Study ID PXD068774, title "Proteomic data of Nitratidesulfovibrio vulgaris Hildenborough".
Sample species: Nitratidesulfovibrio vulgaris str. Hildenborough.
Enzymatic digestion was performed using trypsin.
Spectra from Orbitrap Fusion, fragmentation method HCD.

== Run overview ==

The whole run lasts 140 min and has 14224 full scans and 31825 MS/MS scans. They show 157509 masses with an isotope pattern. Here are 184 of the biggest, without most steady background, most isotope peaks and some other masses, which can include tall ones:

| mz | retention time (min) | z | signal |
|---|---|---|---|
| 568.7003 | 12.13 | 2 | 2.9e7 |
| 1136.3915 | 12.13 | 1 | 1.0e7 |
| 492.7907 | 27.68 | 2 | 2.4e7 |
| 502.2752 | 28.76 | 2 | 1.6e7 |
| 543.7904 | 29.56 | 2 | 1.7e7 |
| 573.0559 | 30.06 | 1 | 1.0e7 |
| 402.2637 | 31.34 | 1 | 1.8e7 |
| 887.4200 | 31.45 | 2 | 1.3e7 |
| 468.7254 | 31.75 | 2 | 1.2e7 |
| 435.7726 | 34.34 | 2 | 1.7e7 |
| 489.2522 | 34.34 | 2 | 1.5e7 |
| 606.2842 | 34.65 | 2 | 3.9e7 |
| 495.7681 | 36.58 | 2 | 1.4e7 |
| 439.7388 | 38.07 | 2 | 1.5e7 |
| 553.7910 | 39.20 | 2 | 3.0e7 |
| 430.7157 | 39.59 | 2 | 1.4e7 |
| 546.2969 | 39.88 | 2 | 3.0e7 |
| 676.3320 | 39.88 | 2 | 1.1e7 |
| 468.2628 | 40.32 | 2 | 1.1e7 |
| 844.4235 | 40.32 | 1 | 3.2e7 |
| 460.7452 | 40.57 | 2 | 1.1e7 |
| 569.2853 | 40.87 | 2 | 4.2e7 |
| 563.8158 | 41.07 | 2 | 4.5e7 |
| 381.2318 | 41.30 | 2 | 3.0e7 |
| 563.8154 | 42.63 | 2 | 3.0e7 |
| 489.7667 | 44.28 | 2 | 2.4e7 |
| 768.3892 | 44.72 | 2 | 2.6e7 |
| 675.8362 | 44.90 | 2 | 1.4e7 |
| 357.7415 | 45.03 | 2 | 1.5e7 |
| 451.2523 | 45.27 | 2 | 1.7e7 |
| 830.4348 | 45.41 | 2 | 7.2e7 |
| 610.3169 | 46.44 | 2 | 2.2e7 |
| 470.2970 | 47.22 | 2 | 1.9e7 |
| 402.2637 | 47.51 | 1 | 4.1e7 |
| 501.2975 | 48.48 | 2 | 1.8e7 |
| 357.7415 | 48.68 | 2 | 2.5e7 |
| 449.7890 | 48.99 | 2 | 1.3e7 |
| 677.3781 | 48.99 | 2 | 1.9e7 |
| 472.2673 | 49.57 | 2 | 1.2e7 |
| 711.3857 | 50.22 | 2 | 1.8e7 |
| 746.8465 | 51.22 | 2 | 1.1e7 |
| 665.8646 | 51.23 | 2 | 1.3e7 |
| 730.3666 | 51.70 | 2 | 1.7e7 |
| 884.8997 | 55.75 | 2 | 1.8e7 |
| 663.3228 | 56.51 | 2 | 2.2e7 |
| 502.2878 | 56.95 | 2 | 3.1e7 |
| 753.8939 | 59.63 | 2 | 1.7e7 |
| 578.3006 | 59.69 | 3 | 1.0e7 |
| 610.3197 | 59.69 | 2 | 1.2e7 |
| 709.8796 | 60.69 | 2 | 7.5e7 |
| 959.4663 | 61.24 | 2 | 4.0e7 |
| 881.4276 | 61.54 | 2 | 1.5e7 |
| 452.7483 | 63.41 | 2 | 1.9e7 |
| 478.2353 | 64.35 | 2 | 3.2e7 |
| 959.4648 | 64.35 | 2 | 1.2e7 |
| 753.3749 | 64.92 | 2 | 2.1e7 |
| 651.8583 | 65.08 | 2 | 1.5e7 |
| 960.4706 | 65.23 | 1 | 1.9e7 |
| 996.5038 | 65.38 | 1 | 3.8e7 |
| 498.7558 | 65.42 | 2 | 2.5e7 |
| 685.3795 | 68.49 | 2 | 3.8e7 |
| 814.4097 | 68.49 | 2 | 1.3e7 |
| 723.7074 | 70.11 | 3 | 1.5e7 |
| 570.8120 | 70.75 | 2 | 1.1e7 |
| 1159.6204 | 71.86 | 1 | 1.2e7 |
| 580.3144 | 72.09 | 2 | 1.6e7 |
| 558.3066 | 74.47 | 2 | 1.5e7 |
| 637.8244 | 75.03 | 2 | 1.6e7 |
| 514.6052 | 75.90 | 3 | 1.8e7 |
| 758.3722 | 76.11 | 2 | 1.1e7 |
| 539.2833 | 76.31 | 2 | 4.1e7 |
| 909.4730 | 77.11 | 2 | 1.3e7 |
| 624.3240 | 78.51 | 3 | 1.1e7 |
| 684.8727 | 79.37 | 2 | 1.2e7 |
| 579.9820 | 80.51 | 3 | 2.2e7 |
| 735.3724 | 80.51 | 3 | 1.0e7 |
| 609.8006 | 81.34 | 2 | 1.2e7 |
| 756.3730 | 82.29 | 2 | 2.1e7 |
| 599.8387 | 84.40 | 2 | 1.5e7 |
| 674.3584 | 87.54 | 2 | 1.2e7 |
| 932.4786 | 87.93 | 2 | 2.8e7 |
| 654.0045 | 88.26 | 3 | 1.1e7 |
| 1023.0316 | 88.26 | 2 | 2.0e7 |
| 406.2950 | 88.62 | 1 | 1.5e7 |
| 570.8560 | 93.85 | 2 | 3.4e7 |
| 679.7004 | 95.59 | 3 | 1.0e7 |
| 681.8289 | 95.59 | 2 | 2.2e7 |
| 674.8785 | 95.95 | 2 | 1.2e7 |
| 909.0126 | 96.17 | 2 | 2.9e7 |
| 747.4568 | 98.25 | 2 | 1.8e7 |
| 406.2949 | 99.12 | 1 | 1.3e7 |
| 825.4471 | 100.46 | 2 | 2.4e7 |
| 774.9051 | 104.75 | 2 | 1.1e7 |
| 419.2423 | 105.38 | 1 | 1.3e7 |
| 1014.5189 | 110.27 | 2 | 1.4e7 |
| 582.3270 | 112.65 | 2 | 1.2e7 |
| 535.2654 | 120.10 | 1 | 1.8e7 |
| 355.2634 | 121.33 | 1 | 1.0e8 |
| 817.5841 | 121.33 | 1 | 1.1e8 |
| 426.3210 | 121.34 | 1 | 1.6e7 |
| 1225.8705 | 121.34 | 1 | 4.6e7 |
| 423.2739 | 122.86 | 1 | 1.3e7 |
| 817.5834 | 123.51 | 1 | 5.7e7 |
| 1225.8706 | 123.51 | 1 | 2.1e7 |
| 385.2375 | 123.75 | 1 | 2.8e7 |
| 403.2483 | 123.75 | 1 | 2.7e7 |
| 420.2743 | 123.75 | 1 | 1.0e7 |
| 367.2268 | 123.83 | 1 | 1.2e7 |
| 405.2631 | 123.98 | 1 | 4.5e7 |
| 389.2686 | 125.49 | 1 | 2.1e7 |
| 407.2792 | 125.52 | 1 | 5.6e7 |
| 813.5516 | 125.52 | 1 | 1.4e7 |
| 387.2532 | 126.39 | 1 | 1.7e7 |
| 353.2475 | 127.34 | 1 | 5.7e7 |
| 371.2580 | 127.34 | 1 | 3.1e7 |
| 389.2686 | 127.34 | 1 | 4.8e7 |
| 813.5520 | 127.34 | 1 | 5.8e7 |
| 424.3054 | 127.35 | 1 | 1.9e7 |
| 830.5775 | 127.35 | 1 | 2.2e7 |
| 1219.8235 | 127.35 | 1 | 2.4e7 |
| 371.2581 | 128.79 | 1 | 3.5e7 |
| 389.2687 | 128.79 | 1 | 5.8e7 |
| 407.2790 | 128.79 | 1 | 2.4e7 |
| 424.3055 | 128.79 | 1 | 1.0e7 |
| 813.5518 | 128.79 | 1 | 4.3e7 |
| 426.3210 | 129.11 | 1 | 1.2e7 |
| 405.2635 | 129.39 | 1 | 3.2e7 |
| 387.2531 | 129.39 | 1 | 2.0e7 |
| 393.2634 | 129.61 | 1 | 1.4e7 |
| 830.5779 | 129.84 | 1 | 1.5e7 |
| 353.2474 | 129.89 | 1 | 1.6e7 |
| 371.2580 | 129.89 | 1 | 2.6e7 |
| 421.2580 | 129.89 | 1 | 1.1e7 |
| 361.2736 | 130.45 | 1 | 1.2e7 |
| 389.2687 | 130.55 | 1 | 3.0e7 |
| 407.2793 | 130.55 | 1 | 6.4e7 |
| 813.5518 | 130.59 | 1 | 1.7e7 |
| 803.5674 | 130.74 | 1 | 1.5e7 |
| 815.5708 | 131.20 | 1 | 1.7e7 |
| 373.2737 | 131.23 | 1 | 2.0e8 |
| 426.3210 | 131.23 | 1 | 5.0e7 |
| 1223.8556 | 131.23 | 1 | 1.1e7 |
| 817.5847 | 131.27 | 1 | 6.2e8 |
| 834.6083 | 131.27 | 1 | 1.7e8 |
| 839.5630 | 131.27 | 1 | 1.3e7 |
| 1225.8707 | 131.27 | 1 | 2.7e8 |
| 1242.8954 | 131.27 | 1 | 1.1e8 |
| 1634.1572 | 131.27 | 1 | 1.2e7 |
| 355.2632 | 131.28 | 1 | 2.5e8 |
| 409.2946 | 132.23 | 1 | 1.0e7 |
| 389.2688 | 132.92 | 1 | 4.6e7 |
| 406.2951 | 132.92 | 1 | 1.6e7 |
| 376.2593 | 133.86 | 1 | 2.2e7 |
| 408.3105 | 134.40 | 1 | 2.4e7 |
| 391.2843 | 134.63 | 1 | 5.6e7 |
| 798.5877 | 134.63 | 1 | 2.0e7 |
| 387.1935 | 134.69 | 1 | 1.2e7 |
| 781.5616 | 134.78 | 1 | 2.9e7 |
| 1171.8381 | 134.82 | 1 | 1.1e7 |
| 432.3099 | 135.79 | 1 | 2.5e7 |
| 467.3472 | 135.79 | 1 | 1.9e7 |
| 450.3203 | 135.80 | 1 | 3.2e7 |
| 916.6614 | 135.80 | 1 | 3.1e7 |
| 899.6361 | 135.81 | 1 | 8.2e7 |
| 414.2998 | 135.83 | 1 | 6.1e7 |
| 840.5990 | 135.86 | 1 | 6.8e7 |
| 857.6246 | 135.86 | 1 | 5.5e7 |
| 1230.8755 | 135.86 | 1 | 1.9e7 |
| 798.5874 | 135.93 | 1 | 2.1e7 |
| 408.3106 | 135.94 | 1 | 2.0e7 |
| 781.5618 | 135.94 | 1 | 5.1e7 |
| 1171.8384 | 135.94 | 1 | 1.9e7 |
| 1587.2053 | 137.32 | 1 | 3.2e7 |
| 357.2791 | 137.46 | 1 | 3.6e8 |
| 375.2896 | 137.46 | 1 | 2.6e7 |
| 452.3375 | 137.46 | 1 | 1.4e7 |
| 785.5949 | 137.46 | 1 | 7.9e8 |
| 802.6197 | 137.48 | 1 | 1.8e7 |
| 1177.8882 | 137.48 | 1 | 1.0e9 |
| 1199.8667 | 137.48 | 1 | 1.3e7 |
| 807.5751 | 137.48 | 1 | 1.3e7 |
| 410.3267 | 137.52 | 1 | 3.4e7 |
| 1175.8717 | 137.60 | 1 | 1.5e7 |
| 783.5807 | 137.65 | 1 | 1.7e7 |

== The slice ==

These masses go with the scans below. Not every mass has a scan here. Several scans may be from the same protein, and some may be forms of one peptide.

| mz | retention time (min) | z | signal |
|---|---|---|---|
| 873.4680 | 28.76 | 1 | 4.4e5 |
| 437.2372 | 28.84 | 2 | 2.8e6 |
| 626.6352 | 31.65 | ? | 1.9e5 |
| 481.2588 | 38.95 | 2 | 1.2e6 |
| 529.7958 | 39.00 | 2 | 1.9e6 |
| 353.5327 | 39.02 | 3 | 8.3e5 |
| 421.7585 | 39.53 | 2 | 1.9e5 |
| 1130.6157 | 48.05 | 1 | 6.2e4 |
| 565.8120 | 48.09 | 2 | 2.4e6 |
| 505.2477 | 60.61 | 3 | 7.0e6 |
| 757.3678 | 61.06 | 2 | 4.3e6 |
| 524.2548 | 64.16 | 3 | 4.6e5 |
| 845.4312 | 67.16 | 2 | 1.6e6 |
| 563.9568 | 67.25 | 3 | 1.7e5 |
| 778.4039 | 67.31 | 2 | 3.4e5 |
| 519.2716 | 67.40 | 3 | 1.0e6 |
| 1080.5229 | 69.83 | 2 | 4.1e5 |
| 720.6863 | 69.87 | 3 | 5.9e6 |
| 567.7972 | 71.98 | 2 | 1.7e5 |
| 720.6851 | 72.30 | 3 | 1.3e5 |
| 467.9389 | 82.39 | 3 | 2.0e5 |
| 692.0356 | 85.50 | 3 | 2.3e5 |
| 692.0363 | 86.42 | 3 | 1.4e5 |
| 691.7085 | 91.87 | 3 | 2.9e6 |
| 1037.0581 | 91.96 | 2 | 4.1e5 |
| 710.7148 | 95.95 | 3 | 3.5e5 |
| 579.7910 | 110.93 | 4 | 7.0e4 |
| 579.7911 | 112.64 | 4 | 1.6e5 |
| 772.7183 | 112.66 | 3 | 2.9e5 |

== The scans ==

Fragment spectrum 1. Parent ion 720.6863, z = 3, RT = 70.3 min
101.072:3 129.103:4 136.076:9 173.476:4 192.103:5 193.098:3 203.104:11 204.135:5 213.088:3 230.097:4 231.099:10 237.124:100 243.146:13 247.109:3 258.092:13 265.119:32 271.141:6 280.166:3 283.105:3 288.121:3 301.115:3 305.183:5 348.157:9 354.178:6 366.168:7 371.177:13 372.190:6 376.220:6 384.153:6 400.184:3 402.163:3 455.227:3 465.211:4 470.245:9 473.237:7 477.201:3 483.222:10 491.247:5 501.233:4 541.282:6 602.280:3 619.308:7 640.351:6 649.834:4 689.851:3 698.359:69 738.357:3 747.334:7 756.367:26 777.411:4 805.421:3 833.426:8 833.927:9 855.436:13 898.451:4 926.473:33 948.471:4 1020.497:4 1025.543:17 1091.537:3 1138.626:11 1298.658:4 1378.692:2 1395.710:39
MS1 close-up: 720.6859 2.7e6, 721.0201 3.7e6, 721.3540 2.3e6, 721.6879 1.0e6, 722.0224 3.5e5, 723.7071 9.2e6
Fragment matches: 204.135 y2 +GK, 305.183 y3 +T, 376.220 y4 +A, 491.247 y5 +D, 619.308 y6 +Q, 756.367 y7 +H, 855.436 y8 +V, 926.473 y9 +A, 1025.543 y10 +V, 1138.626 y11 +L, 1298.658 y12 +C[Carbamidomethyl], 649.834 y12^2, 1395.710 y13 +P, 698.359 y13^2, 833.426 y17^2, 948.471 y19^2 +TE, 265.119 b2 +TY, 366.168 b3 +T, 129.103 y1-H2O, 473.237 y5-H2O, 602.280 y6-NH3, 738.357 y7-H2O, 455.227 y9-NH3^2, 1378.692 y13-NH3, 689.851 y13-NH3^2, 247.109 b2-H2O, 348.157 b3-H2O, 477.201 b4-H2O, 747.334 b8-H2O, 237.124 a2, 203.104 TE-CO internal, 213.088 TE-H2O internal, 230.097 PC[Carbamidomethyl]-CO internal, 231.099 TE internal, 258.092 PC[Carbamidomethyl] internal, 271.141 GGGV internal, 288.121 TEG internal, 301.115 EGGG internal, 371.177 PC[Carbamidomethyl]L internal, 470.245 VPC[Carbamidomethyl]L internal, 541.282 PC[Carbamidomethyl]LVA internal, 640.351 PC[Carbamidomethyl]LVAV internal, 101.072 immonium Q, 136.076 immonium Y, 833.927 y17^2+i
Peptide: TYTEGGGVPC[Carbamidomethyl]LVAVHQDATGK
Match probability: 99%
From: Ketol-acid reductoisomerase (NADP(+)) (ilvC, Q72CA6)

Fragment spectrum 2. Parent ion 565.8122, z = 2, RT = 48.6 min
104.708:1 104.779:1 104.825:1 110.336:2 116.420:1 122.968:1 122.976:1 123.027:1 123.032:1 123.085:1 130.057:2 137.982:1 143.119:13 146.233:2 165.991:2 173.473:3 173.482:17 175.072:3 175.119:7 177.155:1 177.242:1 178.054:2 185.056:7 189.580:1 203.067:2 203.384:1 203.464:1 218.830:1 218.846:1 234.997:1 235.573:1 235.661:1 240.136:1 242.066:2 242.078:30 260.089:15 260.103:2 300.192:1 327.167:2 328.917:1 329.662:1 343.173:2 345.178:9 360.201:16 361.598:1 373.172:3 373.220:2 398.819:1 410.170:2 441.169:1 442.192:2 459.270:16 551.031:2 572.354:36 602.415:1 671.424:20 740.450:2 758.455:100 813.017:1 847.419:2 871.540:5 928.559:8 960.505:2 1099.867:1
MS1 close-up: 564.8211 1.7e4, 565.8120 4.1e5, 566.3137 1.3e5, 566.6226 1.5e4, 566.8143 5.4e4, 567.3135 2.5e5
Fragment matches: 175.119 y1 +R, 360.201 y3 +GQ, 459.270 y4 +V, 572.354 y5 +I, 671.424 y6 +V, 758.455 y7 +S, 871.540 y8 +I, 928.559 y9 +G, 203.067 b2 +DS, 260.089 b3 +G, 373.172 b4 +I, 343.173 y3-NH3, 740.450 y7-H2O, 185.056 b2-H2O, 242.078 b3-H2O, 442.192 b5-H2O, 175.072 a2, 345.178 a4, 300.192 ISV internal
Peptide: DSGISVIVGQR
Match probability: 99%
From: Ketol-acid reductoisomerase (NADP(+)) (ilvC, Q72CA6)

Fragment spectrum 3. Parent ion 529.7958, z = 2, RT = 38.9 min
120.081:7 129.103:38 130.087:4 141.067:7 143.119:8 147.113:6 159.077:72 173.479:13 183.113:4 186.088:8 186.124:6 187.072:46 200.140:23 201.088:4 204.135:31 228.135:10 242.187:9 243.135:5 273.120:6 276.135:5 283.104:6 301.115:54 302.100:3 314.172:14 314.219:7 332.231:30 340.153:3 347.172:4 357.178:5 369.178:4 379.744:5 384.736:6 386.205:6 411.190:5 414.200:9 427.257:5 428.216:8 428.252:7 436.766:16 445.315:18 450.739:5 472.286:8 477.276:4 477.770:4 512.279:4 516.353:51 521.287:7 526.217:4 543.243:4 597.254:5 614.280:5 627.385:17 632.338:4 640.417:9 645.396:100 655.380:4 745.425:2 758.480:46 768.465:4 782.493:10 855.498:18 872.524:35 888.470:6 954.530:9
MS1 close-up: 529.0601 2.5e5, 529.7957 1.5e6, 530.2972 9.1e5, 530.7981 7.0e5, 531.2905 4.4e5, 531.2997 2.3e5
Fragment matches: 147.113 y1 +K, 204.135 y2 +G, 332.231 y3 +K, 445.315 y4 +L, 516.353 y5 +A, 645.396 y6 +E, 758.480 y7 +L, 379.744 y7^2, 872.524 y8 +N, 436.766 y8^2, 472.286 y9^2 +A, 187.072 b2 +DA, 301.115 b3 +N, 414.200 b4 +L, 543.243 b5 +E, 614.280 b6 +A, 129.103 y1-H2O, 130.087 y1-NH3, 186.124 y2-H2O, 314.219 y3-H2O, 627.385 y6-H2O, 855.498 y8-NH3, 428.252 y8-NH3^2, 283.104 b3-H2O, 526.217 b5-NH3, 597.254 b6-NH3, 159.077 a2, 273.120 a3, 386.205 a4, 521.287 precursor-NH3^2, 186.088 AN internal, 200.140 NL-CO internal, 201.088 EA internal, 228.135 NL internal, 242.187 LK internal, 243.135 LE internal, 314.172 LEA internal, 357.178 NLE internal, 427.257 LEAL internal, 428.216 ANLE internal
Peptide: DANLEALKGK
Match probability: 99%
From: Ketol-acid reductoisomerase (NADP(+)) (ilvC, Q72CA6)

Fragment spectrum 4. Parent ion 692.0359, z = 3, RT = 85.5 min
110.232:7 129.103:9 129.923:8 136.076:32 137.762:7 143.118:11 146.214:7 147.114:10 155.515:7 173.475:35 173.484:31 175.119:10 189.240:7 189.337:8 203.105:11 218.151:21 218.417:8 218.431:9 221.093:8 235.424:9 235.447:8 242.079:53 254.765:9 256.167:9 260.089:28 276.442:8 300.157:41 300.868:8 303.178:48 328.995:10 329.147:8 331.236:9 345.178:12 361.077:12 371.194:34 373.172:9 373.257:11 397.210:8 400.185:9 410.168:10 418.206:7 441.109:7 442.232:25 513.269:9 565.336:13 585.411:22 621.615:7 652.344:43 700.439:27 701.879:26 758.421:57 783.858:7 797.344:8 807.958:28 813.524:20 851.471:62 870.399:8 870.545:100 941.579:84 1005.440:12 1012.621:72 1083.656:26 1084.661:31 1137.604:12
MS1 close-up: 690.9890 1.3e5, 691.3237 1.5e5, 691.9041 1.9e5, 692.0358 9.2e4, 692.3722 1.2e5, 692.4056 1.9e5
Fragment matches: 147.114 y1 +K, 218.151 y2 +A, 331.236 y3 +L, 565.336 y5 +YA, 652.344 y13^2, 701.879 y14^2 +V, 758.421 y15^2 +I, 807.958 y16^2 +V, 851.471 y17^2 +S, 260.089 b3 +DSG, 373.172 b4 +I, 129.103 y1-H2O, 242.079 b3-H2O, 345.178 a4, 256.167 ALA internal, 136.076 immonium Y
Peptide: DSGISVIVGQRPGGAN[Deamidated]YALAK
Match probability: 85%
Could also be: DSGISVIVGQ[Deamidated]RPGGANYALAK (10%)
From: Ketol-acid reductoisomerase (NADP(+)) (ilvC, Q72CA6)

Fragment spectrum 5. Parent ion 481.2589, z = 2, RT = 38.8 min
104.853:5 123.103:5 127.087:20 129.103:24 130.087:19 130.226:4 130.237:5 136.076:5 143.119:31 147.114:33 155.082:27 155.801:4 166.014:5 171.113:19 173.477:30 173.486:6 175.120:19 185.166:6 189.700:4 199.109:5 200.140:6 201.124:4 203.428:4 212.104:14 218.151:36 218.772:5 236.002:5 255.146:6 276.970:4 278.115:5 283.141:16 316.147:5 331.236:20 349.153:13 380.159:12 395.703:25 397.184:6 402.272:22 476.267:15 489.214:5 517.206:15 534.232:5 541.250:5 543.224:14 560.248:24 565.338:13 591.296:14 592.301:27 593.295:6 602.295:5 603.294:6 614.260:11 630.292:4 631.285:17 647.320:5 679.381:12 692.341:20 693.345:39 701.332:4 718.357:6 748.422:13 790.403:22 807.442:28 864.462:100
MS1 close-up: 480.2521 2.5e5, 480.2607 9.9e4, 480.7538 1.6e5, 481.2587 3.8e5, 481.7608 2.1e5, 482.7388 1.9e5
Compared with scan 4, the neutral mass is about 1112.58 Da lighter. The peaks in common include scan 4's y1, y2, y3 and y5.
Fragment matches: 147.114 y1 +K, 218.151 y2 +A, 331.236 y3 +L, 402.272 y4 +A, 565.338 y5 +Y, 679.381 y6 +N, 807.442 y8 +GA, 864.462 y9 +G, 155.082 b2 +PG, 212.104 b3 +G, 283.141 b4 +A, 397.184 b5 +N, 560.248 b6 +Y, 631.285 b7 +A, 129.103 y1-H2O, 130.087 y1-NH3, 200.140 y2-H2O, 201.124 y2-NH3, 380.159 b5-NH3, 543.224 b6-NH3, 614.260 b7-NH3, 127.087 a2, 255.146 a4, 603.294 a7, 278.115 NY internal, 349.153 ANY internal, 136.076 immonium Y
Peptide: PGGANYALAK
Match probability: 99%
From: Ketol-acid reductoisomerase (NADP(+)) (ilvC, Q72CA6)

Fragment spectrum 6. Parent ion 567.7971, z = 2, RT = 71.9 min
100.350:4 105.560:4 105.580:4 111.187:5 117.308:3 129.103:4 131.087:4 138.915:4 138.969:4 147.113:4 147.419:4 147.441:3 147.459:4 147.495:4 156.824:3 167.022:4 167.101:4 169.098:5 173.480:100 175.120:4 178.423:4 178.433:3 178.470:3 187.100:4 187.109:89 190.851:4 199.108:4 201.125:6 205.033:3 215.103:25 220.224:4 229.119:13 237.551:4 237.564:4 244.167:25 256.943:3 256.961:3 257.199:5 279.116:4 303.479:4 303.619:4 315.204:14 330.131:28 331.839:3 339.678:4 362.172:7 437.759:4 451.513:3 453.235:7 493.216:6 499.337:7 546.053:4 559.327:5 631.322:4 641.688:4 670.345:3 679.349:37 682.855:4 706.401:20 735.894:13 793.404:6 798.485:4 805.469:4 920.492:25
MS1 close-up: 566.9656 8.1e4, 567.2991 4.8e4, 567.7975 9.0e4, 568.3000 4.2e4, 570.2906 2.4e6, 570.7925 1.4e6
Fragment matches: 147.113 y1 +K, 244.167 y2 +P, 315.204 y3 +A, 559.327 y5 +MI, 706.401 y6 +F, 805.469 y7 +V, 920.492 y8 +D, 215.103 b2 +DV, 330.131 b3 +D, 129.103 y1-H2O, 187.109 a2, 362.172 DVF internal, 493.216 DVFM internal
Peptide: DVDVFMIAPK
Match probability: 99%
From: Ketol-acid reductoisomerase (NADP(+)) (ilvC, Q72CA6)

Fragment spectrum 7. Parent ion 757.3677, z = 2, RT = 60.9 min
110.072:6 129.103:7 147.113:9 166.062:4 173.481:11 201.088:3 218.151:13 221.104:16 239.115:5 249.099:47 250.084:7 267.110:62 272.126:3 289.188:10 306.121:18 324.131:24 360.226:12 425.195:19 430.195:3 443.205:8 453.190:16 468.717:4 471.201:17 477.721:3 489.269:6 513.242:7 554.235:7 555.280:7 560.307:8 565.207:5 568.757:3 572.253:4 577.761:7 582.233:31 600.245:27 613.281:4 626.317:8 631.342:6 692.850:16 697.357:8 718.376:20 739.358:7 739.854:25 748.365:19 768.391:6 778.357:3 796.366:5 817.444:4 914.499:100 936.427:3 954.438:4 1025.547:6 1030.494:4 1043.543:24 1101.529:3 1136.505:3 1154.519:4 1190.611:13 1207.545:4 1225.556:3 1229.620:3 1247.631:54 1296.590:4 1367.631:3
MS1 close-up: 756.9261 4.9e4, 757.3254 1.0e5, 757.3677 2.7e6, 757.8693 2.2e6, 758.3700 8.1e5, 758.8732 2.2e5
Fragment matches: 147.113 y1 +K, 218.151 y2 +A, 289.188 y3 +A, 360.226 y4 +A, 489.269 y5 +E, 560.307 y6 +A, 631.342 y7 +A, 718.376 y8 +S, 817.444 y9 +V, 914.499 y10 +P, 1043.543 y11 +E, 1190.611 y12 +F, 1247.631 y13 +G, 692.850 y14^2 +H, 267.110 b2 +EH, 324.131 b3 +G, 471.201 b4 +F, 600.245 b5 +E, 796.366 b7 +PV, 954.438 b9 +SA, 477.721 b9^2, 513.242 b10^2 +A, 1154.519 b11 +E, 577.761 b11^2, 1225.556 b12 +A, 613.281 b12^2, 1296.590 b13 +A, 1367.631 b14 +A, 129.103 y1-H2O, 1229.620 y13-H2O, 249.099 b2-H2O, 306.121 b3-H2O, 453.190 b4-H2O, 582.233 b5-H2O, 778.357 b7-H2O, 936.427 b9-H2O, 468.717 b9-H2O^2, 1136.505 b11-H2O, 568.757 b11-H2O^2, 1207.545 b12-H2O, 239.115 a2, 443.205 a4, 748.365 precursor-H2O^2, 201.088 AE internal, 272.126 AAE internal, 555.280 PVSAAE internal, 110.072 immonium H
Peptide: EHGFEPVSAAEAAAK
Match probability: 99%
From: Ketol-acid reductoisomerase (NADP(+)) (ilvC, Q72CA6)

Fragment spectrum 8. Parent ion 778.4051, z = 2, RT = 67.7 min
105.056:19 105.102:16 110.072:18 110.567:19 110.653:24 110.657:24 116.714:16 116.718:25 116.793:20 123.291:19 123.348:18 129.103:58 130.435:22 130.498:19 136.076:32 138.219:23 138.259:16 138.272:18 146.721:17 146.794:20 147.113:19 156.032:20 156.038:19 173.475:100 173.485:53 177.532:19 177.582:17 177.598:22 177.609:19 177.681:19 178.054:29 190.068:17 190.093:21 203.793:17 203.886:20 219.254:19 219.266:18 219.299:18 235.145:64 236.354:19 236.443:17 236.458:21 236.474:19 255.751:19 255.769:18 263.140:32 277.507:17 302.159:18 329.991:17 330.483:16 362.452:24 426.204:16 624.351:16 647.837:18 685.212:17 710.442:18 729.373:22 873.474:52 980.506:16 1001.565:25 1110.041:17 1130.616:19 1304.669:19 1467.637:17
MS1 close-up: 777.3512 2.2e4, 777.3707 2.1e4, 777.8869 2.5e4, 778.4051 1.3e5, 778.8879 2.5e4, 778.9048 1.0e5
Fragment matches: 147.113 y1 +K, 873.474 y8, 1001.565 y9 +K, 1130.616 y10 +E, 263.140 b2 +VY, 426.204 b3 +Y, 129.103 y1-H2O, 235.145 a2, 136.076 immonium Y
Peptide: VYYEKDANLEALK
Match probability: 90%
From: Ketol-acid reductoisomerase (NADP(+)) (ilvC, Q72CA6)

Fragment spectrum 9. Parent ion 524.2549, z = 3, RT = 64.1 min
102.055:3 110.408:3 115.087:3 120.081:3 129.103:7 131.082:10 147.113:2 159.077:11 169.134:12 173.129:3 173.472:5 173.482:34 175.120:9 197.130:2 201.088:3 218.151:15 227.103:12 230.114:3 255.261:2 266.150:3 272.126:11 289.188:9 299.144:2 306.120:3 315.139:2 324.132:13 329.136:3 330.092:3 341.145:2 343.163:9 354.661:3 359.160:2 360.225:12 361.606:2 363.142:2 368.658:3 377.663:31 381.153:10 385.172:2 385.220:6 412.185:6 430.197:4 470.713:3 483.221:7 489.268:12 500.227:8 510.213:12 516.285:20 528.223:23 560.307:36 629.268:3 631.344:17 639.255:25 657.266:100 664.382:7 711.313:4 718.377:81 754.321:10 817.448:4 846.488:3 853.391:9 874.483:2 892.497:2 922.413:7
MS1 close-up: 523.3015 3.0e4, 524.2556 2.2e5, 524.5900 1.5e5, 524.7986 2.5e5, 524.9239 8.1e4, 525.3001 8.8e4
Compared with scan 7, the neutral mass is about 57.02 Da heavier. Recurring here: scan 7's y2, y3, y4, y5, y6, y7, y8 and y9. Moved by the same mass: scan 7's b2 to 324.132, b3 to 381.153, b4 to 528.223, b5 to 657.266, b7 to 853.391.
Fragment matches: 147.113 y1 +K, 218.151 y2 +A, 289.188 y3 +A, 360.225 y4 +A, 489.268 y5 +E, 560.307 y6 +A, 631.344 y7 +A, 718.377 y8 +S, 817.448 y9 +V, 324.132 b2 +[Carbamidomethyl]-EH, 381.153 b3 +G, 528.223 b4 +F, 657.266 b5 +E, 329.136 b5^2, 754.321 b6 +P, 377.663 b6^2, 853.391 b7 +V, 470.713 b8^2 +S, 129.103 y1-H2O, 306.120 b2-H2O, 363.142 b3-H2O, 510.213 b4-H2O, 639.255 b5-H2O, 368.658 b6-H2O^2, 922.413 b8-H2O, 159.077 a1, 500.227 a4, 629.268 a5, 169.134 PV-CO internal, 197.130 PV internal, 201.088 AE internal, 227.103 EP internal, 230.114 SAA internal, 272.126 AAE internal, 343.163 AAEA internal, 359.160 SAAE internal, 102.055 immonium E, 120.081 immonium F
Peptide: [Carbamidomethyl]-EHGFEPVSAAEAAAK
Match probability: 50%
Could also be: EH[Carbamidomethyl]GFEPVSAAEAAAK (20%)
From: Ketol-acid reductoisomerase (NADP(+)) (ilvC, Q72CA6), if the peptide is right

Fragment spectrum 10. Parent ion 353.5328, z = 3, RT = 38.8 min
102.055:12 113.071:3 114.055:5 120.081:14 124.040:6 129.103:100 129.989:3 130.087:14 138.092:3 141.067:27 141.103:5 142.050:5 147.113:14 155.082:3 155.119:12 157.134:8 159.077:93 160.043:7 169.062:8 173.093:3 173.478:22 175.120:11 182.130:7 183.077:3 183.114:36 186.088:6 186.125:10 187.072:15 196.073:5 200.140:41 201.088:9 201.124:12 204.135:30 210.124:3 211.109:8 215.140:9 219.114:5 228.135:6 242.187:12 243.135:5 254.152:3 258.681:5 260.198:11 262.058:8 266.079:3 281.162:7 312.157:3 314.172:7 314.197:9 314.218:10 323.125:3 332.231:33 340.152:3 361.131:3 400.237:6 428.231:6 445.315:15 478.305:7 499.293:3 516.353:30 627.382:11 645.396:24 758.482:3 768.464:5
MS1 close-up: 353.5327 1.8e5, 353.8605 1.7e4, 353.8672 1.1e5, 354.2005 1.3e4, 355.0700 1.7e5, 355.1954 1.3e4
The same neutral mass as scan 3, in a different charge state and at about the same time. The peaks in common include scan 3's b2, y1, y2, y3, y4, y5, y6 and y7.
Fragment matches: 147.113 y1 +K, 204.135 y2 +G, 332.231 y3 +K, 445.315 y4 +L, 516.353 y5 +A, 258.681 y5^2, 645.396 y6 +E, 758.482 y7 +L, 187.072 b2 +DA, 428.231 b8^2, 129.103 y1-H2O, 130.087 y1-NH3, 186.125 y2-H2O, 314.218 y3-H2O, 627.382 y6-H2O, 314.197 y6-H2O^2, 169.062 b2-H2O, 159.077 a2, 314.172 LEA internal, 102.055 immonium E
Peptide: DANLEALKGK
Match probability: 99%
From: Ketol-acid reductoisomerase (NADP(+)) (ilvC, Q72CA6)

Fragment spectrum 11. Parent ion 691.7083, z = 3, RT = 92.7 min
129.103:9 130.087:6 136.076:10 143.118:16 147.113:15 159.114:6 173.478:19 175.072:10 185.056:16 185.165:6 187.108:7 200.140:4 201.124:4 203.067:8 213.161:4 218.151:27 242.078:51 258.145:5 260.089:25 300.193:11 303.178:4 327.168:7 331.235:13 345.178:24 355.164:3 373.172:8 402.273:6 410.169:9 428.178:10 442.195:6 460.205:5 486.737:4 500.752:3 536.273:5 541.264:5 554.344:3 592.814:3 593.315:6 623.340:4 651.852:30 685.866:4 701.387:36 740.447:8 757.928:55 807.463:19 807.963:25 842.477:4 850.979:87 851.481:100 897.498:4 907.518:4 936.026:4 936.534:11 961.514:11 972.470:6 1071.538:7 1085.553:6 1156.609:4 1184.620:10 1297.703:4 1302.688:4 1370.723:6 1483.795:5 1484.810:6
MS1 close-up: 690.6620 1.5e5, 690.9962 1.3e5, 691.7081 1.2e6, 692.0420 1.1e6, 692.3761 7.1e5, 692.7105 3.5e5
Against scan 4, this peptide measures about 0.98 Da lighter. The peaks in common include that scan's b3, b4, y1, y2 and y3. Moved by the same mass, divided by the ion's charge: scan 4's y13^2 to 651.852, y14^2 to 701.387, y15^2 to 757.928, y16^2 to 807.463, y17^2 to 850.979.
Fragment matches: 147.113 y1 +K, 218.151 y2 +A, 331.235 y3 +L, 402.273 y4 +A, 961.514 y10, 623.340 y12^2 +QR, 1302.688 y13 +G, 651.852 y13^2, 701.387 y14^2 +V, 757.928 y15^2 +I, 807.463 y16^2 +V, 850.979 y17^2 +S, 907.518 y18^2 +I, 936.026 y19^2 +G, 203.067 b2 +DS, 260.089 b3 +G, 373.172 b4 +I, 460.205 b5 +S, 129.103 y1-H2O, 130.087 y1-NH3, 200.140 y2-H2O, 201.124 y2-NH3, 185.056 b2-H2O, 242.078 b3-H2O, 355.164 b4-H2O, 442.195 b5-H2O, 541.264 b6-H2O, 175.072 a2, 345.178 a4, 159.114 SV-CO internal, 185.165 VI-CO internal, 187.108 SV internal, 213.161 VI internal, 258.145 SGI internal, 300.193 ISV internal, 136.076 immonium Y, 807.963 y16^2+i, 851.481 y17^2+i
Peptide: DSGISVIVGQRPGGANYALAK
Match probability: 99%
From: Ketol-acid reductoisomerase (NADP(+)) (ilvC, Q72CA6)

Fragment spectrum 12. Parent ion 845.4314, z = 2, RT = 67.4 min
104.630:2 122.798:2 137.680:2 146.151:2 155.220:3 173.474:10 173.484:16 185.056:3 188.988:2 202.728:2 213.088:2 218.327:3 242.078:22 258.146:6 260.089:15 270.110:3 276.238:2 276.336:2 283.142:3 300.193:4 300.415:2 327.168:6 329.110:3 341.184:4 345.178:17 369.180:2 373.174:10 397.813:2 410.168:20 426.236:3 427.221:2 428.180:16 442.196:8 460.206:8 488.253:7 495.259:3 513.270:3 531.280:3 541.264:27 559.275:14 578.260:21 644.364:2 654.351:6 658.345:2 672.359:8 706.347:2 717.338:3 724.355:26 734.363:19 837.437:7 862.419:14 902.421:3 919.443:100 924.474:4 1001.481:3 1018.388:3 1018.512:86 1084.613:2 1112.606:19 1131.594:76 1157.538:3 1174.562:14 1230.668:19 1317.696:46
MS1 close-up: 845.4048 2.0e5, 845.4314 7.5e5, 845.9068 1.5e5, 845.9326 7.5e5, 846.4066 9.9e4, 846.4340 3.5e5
Compared with scan 11, this peptide measures about 383.25 Da lighter. The peaks in common include scan 11's b3, b4 and b5. Moved by the same mass: scan 11's y10 to 578.260 (y6 here), y13 to 919.443 (y9 here).
Fragment matches: 578.260 y6, 734.363 y7 +R, 862.419 y8 +Q, 919.443 y9 +G, 1018.512 y10 +V, 1131.594 y11 +I, 1230.668 y12 +V, 1317.696 y13 +S, 260.089 b3 +DSG, 373.174 b4 +I, 460.206 b5 +S, 559.275 b6 +V, 672.359 b7 +I, 1112.606 b11, 717.338 y7-NH3, 902.421 y9-NH3, 1001.481 y10-NH3, 185.056 b2-H2O, 242.078 b3-H2O, 442.196 b5-H2O, 541.264 b6-H2O, 654.351 b7-H2O, 345.178 a4, 531.280 a6, 644.364 a7, 1084.613 a11, 258.146 SGI internal, 283.142 PGGA internal, 300.193 ISV internal
Peptide: DSGISVIVGQRPGGANY
Match probability: 99%
From: Ketol-acid reductoisomerase (NADP(+)) (ilvC, Q72CA6)

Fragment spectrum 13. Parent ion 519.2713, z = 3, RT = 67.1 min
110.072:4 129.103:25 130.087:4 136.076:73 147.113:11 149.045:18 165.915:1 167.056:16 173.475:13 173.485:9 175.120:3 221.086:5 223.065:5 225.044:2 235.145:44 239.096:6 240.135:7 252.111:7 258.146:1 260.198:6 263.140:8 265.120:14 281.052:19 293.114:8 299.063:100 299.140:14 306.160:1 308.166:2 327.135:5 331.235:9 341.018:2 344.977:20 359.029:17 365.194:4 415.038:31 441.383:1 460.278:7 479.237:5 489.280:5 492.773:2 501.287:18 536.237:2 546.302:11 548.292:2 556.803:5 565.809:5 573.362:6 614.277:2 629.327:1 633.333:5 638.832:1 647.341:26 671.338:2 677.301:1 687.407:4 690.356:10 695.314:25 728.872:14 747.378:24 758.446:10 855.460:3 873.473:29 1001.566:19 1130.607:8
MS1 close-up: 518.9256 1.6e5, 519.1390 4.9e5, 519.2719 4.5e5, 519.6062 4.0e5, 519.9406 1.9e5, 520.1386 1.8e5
The same neutral mass as scan 8, at another charge. Shared peaks include scan 8's b2, y1, y8, y9 and y10.
Fragment matches: 147.113 y1 +K, 260.198 y2 +L, 331.235 y3 +A, 460.278 y4 +E, 573.362 y5 +L, 687.407 y6 +N, 758.446 y7 +A, 873.473 y8 +D, 1001.566 y9 +K, 501.287 y9^2, 1130.607 y10 +E, 565.809 y10^2, 647.341 y11^2 +Y, 728.872 y12^2 +Y, 263.140 b2 +VY, 129.103 y1-H2O, 130.087 y1-NH3, 855.460 y8-H2O, 492.773 y9-NH3^2, 556.803 y10-H2O^2, 638.832 y11-NH3^2, 235.145 a2, 240.135 EK-H2O internal, 258.146 EK internal, 265.120 YE-CO internal, 293.114 YE internal, 299.140 YY-CO internal, 327.135 YY internal, 536.237 YEKD internal, 136.076 immonium Y
Peptide: VYYEKDANLEALK
Match probability: 99%
From: Ketol-acid reductoisomerase (NADP(+)) (ilvC, Q72CA6)

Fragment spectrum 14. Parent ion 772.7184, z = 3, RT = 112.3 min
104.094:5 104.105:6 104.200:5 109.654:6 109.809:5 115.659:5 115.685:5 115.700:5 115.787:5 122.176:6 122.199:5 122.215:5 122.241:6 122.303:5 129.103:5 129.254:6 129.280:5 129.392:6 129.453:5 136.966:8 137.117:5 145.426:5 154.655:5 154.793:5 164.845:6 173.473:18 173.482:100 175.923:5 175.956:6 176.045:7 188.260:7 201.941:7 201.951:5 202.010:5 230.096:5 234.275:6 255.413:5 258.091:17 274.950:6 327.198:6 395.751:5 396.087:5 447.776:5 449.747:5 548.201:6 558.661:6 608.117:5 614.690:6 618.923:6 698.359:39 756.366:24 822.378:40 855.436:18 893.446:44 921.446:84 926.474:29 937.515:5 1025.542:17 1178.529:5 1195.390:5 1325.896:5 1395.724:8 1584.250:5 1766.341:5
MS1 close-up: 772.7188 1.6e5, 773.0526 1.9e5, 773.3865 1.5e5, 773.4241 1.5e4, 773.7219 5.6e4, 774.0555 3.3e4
Relative to scan 1, this peptide measures about 156.10 Da heavier. Shared peaks include scan 1's y7, y8, y9, y10, y13 and y13^2.
Fragment matches: 756.366 y7, 855.436 y8 +V, 926.474 y9 +A, 1025.542 y10 +V, 1395.724 y13 +PC[Carbamidomethyl]L, 698.359 y13^2, 822.378 b8, 921.446 b9 +V, 1178.529 b11 +PC[Carbamidomethyl], 129.103 y1-H2O, 893.446 a9
Peptide: RTYTEGGGVPC[Carbamidomethyl]LVAVHQDATGK
Match probability: 90%
From: Ketol-acid reductoisomerase (NADP(+)) (ilvC, Q72CA6)

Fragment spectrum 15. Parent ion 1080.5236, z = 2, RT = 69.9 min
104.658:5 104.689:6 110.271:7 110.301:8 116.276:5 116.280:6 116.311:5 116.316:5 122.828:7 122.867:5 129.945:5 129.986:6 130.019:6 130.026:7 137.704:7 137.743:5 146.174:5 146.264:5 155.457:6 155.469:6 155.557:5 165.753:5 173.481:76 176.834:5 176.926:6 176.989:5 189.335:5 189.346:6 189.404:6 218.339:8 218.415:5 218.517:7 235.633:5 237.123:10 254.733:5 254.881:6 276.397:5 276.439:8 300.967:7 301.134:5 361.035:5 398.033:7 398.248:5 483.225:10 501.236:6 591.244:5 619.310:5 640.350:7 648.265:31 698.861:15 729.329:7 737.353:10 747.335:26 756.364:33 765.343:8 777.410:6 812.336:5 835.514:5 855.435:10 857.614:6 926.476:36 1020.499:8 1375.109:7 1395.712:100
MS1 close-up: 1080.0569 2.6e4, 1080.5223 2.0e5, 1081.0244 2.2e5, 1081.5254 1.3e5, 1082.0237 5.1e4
The same neutral mass as scan 1, at another charge and at about the same time. Recurring here: scan 1's y6, y7, y8, y9 and y13.
Fragment matches: 619.310 y6, 756.364 y7 +H, 855.435 y8 +V, 926.476 y9 +A, 1395.712 y13, 765.343 b8, 591.244 b6-H2O, 648.265 b7-H2O, 747.335 b8-H2O, 237.123 a2, 737.353 a8, 640.350 PC[Carbamidomethyl]LVAV internal
Peptide: TYTEGGGVPC[Carbamidomethyl]LVAVHQDATGK
Match probability: 90%
From: Ketol-acid reductoisomerase (NADP(+)) (ilvC, Q72CA6)

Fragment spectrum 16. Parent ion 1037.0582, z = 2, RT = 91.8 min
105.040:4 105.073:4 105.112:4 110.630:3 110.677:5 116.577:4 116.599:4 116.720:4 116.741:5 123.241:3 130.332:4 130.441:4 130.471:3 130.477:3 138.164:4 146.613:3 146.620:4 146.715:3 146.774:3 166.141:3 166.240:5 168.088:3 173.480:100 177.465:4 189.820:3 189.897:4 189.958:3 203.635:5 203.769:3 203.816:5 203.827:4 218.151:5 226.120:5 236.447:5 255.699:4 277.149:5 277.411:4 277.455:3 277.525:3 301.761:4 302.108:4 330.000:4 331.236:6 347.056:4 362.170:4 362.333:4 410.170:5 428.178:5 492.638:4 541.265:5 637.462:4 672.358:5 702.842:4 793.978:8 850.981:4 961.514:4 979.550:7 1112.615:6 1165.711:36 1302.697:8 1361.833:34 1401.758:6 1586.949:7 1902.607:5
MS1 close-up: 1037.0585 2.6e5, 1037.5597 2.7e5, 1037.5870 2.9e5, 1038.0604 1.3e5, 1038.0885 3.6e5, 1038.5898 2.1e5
The same neutral mass as scan 11, at another charge. The peaks in common include that scan's y2, y3, y10, y13 and y17^2.
Fragment matches: 218.151 y2 +AK, 331.236 y3 +L, 961.514 y10, 1302.697 y13 +GQR, 1401.758 y14 +V, 850.981 y17^2 +SVI, 979.550 y20^2 +SGI, 672.358 b7, 1112.615 b11, 541.265 b6-H2O
Peptide: DSGISVIVGQRPGGANYALAK
Match probability: 90%
From: Ketol-acid reductoisomerase (NADP(+)) (ilvC, Q72CA6)

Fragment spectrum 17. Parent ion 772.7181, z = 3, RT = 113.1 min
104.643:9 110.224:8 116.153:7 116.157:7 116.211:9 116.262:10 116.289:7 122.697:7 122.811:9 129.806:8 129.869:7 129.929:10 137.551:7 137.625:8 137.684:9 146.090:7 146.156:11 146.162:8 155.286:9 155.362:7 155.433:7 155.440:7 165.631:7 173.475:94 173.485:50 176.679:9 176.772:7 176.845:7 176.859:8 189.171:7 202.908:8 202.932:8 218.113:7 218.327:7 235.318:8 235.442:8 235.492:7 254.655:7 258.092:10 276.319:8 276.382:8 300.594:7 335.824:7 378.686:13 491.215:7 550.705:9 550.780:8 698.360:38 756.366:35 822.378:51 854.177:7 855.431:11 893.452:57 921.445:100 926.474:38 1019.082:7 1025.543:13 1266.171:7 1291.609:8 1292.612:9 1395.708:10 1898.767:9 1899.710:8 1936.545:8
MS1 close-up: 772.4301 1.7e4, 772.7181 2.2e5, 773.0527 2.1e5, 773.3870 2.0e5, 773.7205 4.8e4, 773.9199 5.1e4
Same precursor as scan 14. Recurring here: that scan's b8, b9, y7, y8, y9, y10, y13 and y13^2.
Fragment matches: 756.366 y7, 378.686 y7^2, 855.431 y8 +V, 926.474 y9 +A, 1025.543 y10 +V, 1395.708 y13 +PC[Carbamidomethyl]L, 698.360 y13^2, 822.378 b8, 921.445 b9 +V, 1291.609 b12 +PC[Carbamidomethyl]L, 893.452 a9, 1292.612 b12+i
Peptide: RTYTEGGGVPC[Carbamidomethyl]LVAVHQDATGK
Match probability: 90%
From: Ketol-acid reductoisomerase (NADP(+)) (ilvC, Q72CA6)

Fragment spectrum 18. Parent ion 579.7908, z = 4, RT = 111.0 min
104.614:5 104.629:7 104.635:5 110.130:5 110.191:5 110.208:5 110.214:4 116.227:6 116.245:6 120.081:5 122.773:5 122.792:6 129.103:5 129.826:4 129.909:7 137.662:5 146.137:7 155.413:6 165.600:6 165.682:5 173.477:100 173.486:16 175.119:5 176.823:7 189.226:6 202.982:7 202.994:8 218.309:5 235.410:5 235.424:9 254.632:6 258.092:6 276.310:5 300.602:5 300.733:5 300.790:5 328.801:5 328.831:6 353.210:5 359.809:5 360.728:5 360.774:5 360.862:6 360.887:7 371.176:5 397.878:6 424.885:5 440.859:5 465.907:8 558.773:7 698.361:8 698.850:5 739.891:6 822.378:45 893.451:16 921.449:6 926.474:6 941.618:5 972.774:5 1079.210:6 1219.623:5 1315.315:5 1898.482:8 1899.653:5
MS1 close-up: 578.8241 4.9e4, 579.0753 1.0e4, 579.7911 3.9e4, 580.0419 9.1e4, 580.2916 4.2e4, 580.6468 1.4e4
The same neutral mass as scan 14, in a different charge state. The peaks in common include that scan's b8, b9, y9 and y13^2.
Fragment matches: 926.474 y9, 698.361 y13^2, 465.907 y13^3, 822.378 b8, 921.449 b9 +V, 129.103 y1-H2O, 893.451 a9
Peptide: RTYTEGGGVPC[Carbamidomethyl]LVAVHQDATGK
Match probability: 60%
From: Ketol-acid reductoisomerase (NADP(+)) (ilvC, Q72CA6), if the peptide is right

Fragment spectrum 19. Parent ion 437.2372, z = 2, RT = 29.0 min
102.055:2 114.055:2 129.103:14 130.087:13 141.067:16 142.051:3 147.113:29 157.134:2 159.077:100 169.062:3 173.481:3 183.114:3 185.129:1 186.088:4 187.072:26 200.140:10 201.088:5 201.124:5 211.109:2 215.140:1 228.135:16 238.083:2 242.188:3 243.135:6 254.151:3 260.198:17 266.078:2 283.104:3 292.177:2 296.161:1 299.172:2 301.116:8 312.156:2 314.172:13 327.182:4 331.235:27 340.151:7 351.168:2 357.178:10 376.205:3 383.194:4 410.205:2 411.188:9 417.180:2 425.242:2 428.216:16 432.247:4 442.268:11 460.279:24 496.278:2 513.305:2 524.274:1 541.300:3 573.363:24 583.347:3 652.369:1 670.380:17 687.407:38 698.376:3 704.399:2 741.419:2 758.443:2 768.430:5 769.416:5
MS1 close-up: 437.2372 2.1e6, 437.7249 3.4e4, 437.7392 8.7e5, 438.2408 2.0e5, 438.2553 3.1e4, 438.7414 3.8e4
Against scan 10, the neutral mass is about 185.12 Da lighter. Recurring here: scan 10's b2 and y1. Moved by the same mass: scan 10's y4 to 260.198 (y2 here), y5 to 331.235 (y3 here), y6 to 460.279 (y4 here), y7 to 573.363 (y5 here).
Fragment matches: 147.113 y1 +K, 260.198 y2 +L, 331.235 y3 +A, 460.279 y4 +E, 573.363 y5 +L, 687.407 y6 +N, 758.443 y7 +A, 187.072 b2 +DA, 301.116 b3 +N, 129.103 y1-H2O, 130.087 y1-NH3, 242.188 y2-H2O, 442.268 y4-H2O, 670.380 y6-NH3, 741.419 y7-NH3, 169.062 b2-H2O, 283.104 b3-H2O, 159.077 a2, 157.134 AL-CO internal, 185.129 AL internal, 186.088 AN internal, 200.140 NL-CO internal, 201.088 EA internal, 215.140 LE-CO internal, 228.135 NL internal, 243.135 LE internal, 296.161 LEA-H2O internal, 299.172 ANL internal, 314.172 LEA internal, 357.178 NLE internal, 428.216 ANLE internal, 102.055 immonium E
Peptide: DANLEALK
Match probability: 99%
From: Ketol-acid reductoisomerase (NADP(+)) (ilvC, Q72CA6)

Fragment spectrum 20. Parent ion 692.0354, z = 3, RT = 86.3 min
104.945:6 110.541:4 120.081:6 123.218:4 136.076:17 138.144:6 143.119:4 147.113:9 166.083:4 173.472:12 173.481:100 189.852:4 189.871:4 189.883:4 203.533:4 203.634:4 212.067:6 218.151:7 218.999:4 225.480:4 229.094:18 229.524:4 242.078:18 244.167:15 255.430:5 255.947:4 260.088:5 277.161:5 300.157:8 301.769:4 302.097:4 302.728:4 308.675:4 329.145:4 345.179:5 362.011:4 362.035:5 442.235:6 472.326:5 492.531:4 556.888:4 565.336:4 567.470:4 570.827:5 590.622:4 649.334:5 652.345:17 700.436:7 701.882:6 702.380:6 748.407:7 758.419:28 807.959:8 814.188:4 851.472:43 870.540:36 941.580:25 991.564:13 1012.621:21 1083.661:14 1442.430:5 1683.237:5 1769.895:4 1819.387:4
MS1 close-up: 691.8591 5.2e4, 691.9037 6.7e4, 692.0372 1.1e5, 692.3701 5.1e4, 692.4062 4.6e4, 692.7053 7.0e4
Same precursor as scan 4. The peaks in common include that scan's y1, y2, y5, y13^2, y14^2, y15^2, y16^2 and y17^2.
Fragment matches: 147.113 y1 +K, 218.151 y2 +A, 565.336 y5 +YAL, 652.345 y13^2, 701.882 y14^2 +V, 758.419 y15^2 +I, 807.959 y16^2 +V, 851.472 y17^2 +S, 260.088 b3 +DSG, 242.078 b3-H2O, 345.179 SGIS internal, 136.076 immonium Y, 702.380 y14^2+i
Peptide: DSGISVIVGQRPGGAN[Deamidated]YALAK
Match probability: 75%
Could also be: DSGISVIVGQ[Deamidated]RPGGANYALAK (10%)
From: Ketol-acid reductoisomerase (NADP(+)) (ilvC, Q72CA6)

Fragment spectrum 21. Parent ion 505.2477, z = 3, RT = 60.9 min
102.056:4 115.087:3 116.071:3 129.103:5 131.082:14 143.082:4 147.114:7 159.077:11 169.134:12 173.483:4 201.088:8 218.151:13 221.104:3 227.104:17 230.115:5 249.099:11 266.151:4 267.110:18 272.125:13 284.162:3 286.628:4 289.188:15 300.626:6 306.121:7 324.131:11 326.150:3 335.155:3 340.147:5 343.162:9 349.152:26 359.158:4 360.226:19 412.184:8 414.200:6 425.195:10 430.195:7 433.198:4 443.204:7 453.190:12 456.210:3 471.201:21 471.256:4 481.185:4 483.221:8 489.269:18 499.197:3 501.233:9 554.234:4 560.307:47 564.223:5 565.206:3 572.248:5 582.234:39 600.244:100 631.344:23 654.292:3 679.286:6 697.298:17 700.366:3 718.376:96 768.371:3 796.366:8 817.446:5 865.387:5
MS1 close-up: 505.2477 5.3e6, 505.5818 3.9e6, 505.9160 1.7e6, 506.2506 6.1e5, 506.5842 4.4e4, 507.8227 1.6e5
Same neutral mass as scan 7, in a different charge state and at about the same time. Shared peaks include that scan's y2, y3, y4, y5, y6, y7, y8 and y9.
Fragment matches: 147.114 y1 +K, 218.151 y2 +A, 289.188 y3 +A, 360.226 y4 +A, 489.269 y5 +E, 560.307 y6 +A, 631.344 y7 +A, 718.376 y8 +S, 817.446 y9 +V, 267.110 b2 +EH, 324.131 b3 +G, 471.201 b4 +F, 600.244 b5 +E, 300.626 b5^2, 697.298 b6 +P, 349.152 b6^2, 796.366 b7 +V, 129.103 y1-H2O, 471.256 y5-H2O, 700.366 y8-H2O, 249.099 b2-H2O, 306.121 b3-H2O, 453.190 b4-H2O, 582.234 b5-H2O, 679.286 b6-H2O, 340.147 b6-H2O^2, 865.387 b8-H2O, 433.198 b8-H2O^2, 102.056 a1, 443.204 a4, 572.248 a5, 768.371 a7, 115.087 AA-CO internal, 131.082 SA-CO internal, 143.082 AA internal, 159.077 SA internal, 201.088 AE internal, 227.104 EP internal, 230.115 SAA internal, 266.151 PVS-H2O internal, 272.125 AAE internal, 284.162 PVS internal, 343.162 AAEA internal, 359.158 SAAE internal
Peptide: EHGFEPVSAAEAAAK
Match probability: 99%
From: Ketol-acid reductoisomerase (NADP(+)) (ilvC, Q72CA6)

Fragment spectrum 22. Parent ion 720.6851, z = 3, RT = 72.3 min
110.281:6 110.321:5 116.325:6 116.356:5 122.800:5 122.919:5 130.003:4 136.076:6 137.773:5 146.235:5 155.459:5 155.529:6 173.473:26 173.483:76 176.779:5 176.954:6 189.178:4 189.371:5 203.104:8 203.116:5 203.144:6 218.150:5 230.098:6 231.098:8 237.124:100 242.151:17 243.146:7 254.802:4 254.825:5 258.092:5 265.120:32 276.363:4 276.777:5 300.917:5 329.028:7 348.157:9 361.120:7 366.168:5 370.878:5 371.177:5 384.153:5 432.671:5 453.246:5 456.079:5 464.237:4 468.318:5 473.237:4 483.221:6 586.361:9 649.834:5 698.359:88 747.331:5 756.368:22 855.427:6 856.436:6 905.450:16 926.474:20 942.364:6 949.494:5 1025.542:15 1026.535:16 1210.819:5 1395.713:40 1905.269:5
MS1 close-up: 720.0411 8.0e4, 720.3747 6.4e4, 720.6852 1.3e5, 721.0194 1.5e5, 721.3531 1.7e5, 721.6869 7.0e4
Same neutral mass as scan 15, at another charge, but 2 min later. The peaks in common include scan 15's y7, y9 and y13.
Fragment matches: 756.368 y7, 926.474 y9 +AV, 1025.542 y10 +V, 649.834 y12^2 +C[Carbamidomethyl]L, 1395.713 y13 +P, 698.359 y13^2, 265.120 b2 +TY, 366.168 b3 +T, 473.237 y5-H2O, 348.157 b3-H2O, 747.331 b8-H2O, 237.124 a2, 203.104 TE-CO internal, 230.098 PC[Carbamidomethyl]-CO internal, 231.098 TE internal, 258.092 PC[Carbamidomethyl] internal, 371.177 PC[Carbamidomethyl]L internal, 136.076 immonium Y
Peptide: TYTEGGGVPC[Carbamidomethyl]LVAVHQDATGK
Match probability: 90%
From: Ketol-acid reductoisomerase (NADP(+)) (ilvC, Q72CA6)
Looks chimeric with: AAVILISDGEANVGM[Oxidation]DPVTAAK (3+, m/z 720.04): 218.150 y2, 242.151 b3, 468.318 b5, 586.361 y6, 905.450 y9

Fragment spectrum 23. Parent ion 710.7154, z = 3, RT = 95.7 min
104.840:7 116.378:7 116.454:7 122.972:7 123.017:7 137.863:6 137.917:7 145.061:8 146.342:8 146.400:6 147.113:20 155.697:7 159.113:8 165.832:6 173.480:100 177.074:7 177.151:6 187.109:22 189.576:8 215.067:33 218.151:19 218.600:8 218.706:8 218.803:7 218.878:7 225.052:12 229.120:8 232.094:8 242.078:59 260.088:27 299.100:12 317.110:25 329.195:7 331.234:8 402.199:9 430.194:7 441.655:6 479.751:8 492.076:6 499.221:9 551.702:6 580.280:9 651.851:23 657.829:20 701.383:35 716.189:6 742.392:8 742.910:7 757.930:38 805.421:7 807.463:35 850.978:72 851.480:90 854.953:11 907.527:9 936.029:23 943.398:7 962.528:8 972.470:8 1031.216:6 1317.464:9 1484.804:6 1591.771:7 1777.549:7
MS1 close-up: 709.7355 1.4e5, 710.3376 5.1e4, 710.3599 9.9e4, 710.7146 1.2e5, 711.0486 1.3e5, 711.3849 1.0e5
Against scan 11, this peptide measures about 57.02 Da heavier. The peaks in common include scan 11's y3, y13^2, y14^2, y15^2, y16^2, y17^2, y18^2 and y19^2. Shifted by that mass: that scan's b2 to 260.088, b3 to 317.110, b4 to 430.194.
Fragment matches: 147.113 y1 +K, 218.151 y2 +A, 331.234 y3 +L, 651.851 y13^2, 701.383 y14^2 +V, 757.930 y15^2 +I, 807.463 y16^2 +V, 850.978 y17^2 +S, 907.527 y18^2 +I, 936.029 y19^2 +G, 260.088 b2 +[Carbamidomethyl]-DS, 317.110 b3 +G, 430.194 b4 +I, 242.078 b2-H2O, 299.100 b3-H2O, 499.221 b5-H2O, 145.061 a1, 232.094 a2, 402.199 a4, 159.113 SV-CO internal, 187.109 SV internal, 851.480 y17^2+i
Peptide: [Carbamidomethyl]-DSGISVIVGQRPGGANYALAK
Match probability: 55%
Could also be: D[Carbamidomethyl]SGISVIVGQRPGGANYALAK (10%)
From: Ketol-acid reductoisomerase (NADP(+)) (ilvC, Q72CA6), if the peptide is right

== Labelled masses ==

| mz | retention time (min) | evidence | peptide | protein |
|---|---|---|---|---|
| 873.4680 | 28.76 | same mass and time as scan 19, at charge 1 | DANLEALK | ilvC |
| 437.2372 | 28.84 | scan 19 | DANLEALK | ilvC |
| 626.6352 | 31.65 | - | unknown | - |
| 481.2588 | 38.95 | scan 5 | PGGANYALAK | ilvC |
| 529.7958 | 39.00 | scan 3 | DANLEALKGK | ilvC |
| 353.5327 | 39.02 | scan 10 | DANLEALKGK | ilvC |
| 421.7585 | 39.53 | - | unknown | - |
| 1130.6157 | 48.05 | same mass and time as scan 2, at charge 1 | DSGISVIVGQR | ilvC |
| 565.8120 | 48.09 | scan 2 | DSGISVIVGQR | ilvC |
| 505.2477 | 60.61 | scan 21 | EHGFEPVSAAEAAAK | ilvC |
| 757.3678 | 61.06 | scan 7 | EHGFEPVSAAEAAAK | ilvC |
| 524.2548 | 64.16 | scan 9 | [Carbamidomethyl]-EHGFEPVSAAEAAAK (uncertain) | ilvC, if the peptide is right |
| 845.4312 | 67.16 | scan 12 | DSGISVIVGQRPGGANY | ilvC |
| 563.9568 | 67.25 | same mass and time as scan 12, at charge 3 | DSGISVIVGQRPGGANY | ilvC |
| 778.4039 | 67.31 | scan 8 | VYYEKDANLEALK | ilvC |
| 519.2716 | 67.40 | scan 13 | VYYEKDANLEALK | ilvC |
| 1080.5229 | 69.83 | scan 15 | TYTEGGGVPC[Carbamidomethyl]LVAVHQDATGK | ilvC |
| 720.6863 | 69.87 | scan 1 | TYTEGGGVPC[Carbamidomethyl]LVAVHQDATGK | ilvC |
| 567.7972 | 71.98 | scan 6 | DVDVFMIAPK | ilvC |
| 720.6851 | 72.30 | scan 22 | TYTEGGGVPC[Carbamidomethyl]LVAVHQDATGK | ilvC |
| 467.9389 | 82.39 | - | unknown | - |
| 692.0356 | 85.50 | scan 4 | DSGISVIVGQRPGGAN[Deamidated]YALAK (site uncertain) | ilvC |
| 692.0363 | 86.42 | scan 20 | DSGISVIVGQRPGGAN[Deamidated]YALAK (site uncertain) | ilvC |
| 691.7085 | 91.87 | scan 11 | DSGISVIVGQRPGGANYALAK | ilvC |
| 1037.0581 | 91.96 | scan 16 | DSGISVIVGQRPGGANYALAK | ilvC |
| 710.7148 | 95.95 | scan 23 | [Carbamidomethyl]-DSGISVIVGQRPGGANYALAK (uncertain) | ilvC, if the peptide is right |
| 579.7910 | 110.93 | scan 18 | RTYTEGGGVPC[Carbamidomethyl]LVAVHQDATGK (uncertain) | ilvC, if the peptide is right |
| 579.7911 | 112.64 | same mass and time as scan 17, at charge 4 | RTYTEGGGVPC[Carbamidomethyl]LVAVHQDATGK | ilvC |
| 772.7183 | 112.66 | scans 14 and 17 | RTYTEGGGVPC[Carbamidomethyl]LVAVHQDATGK | ilvC |

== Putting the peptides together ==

- Scans 1, 2, 3, 4, 5, 6, 7, 8, 10, 11, 12, 13, 14, 15, 16, 17, 19, 20, 21 and 22: 11 peptides of Ketol-acid reductoisomerase (NADP(+)) (ilvC, Q72CA6). These scans cover residues 3-17, 37-72, 121-130 and 138-159 of its 331 residues. Scans 9, 18 and 23 may belong here too.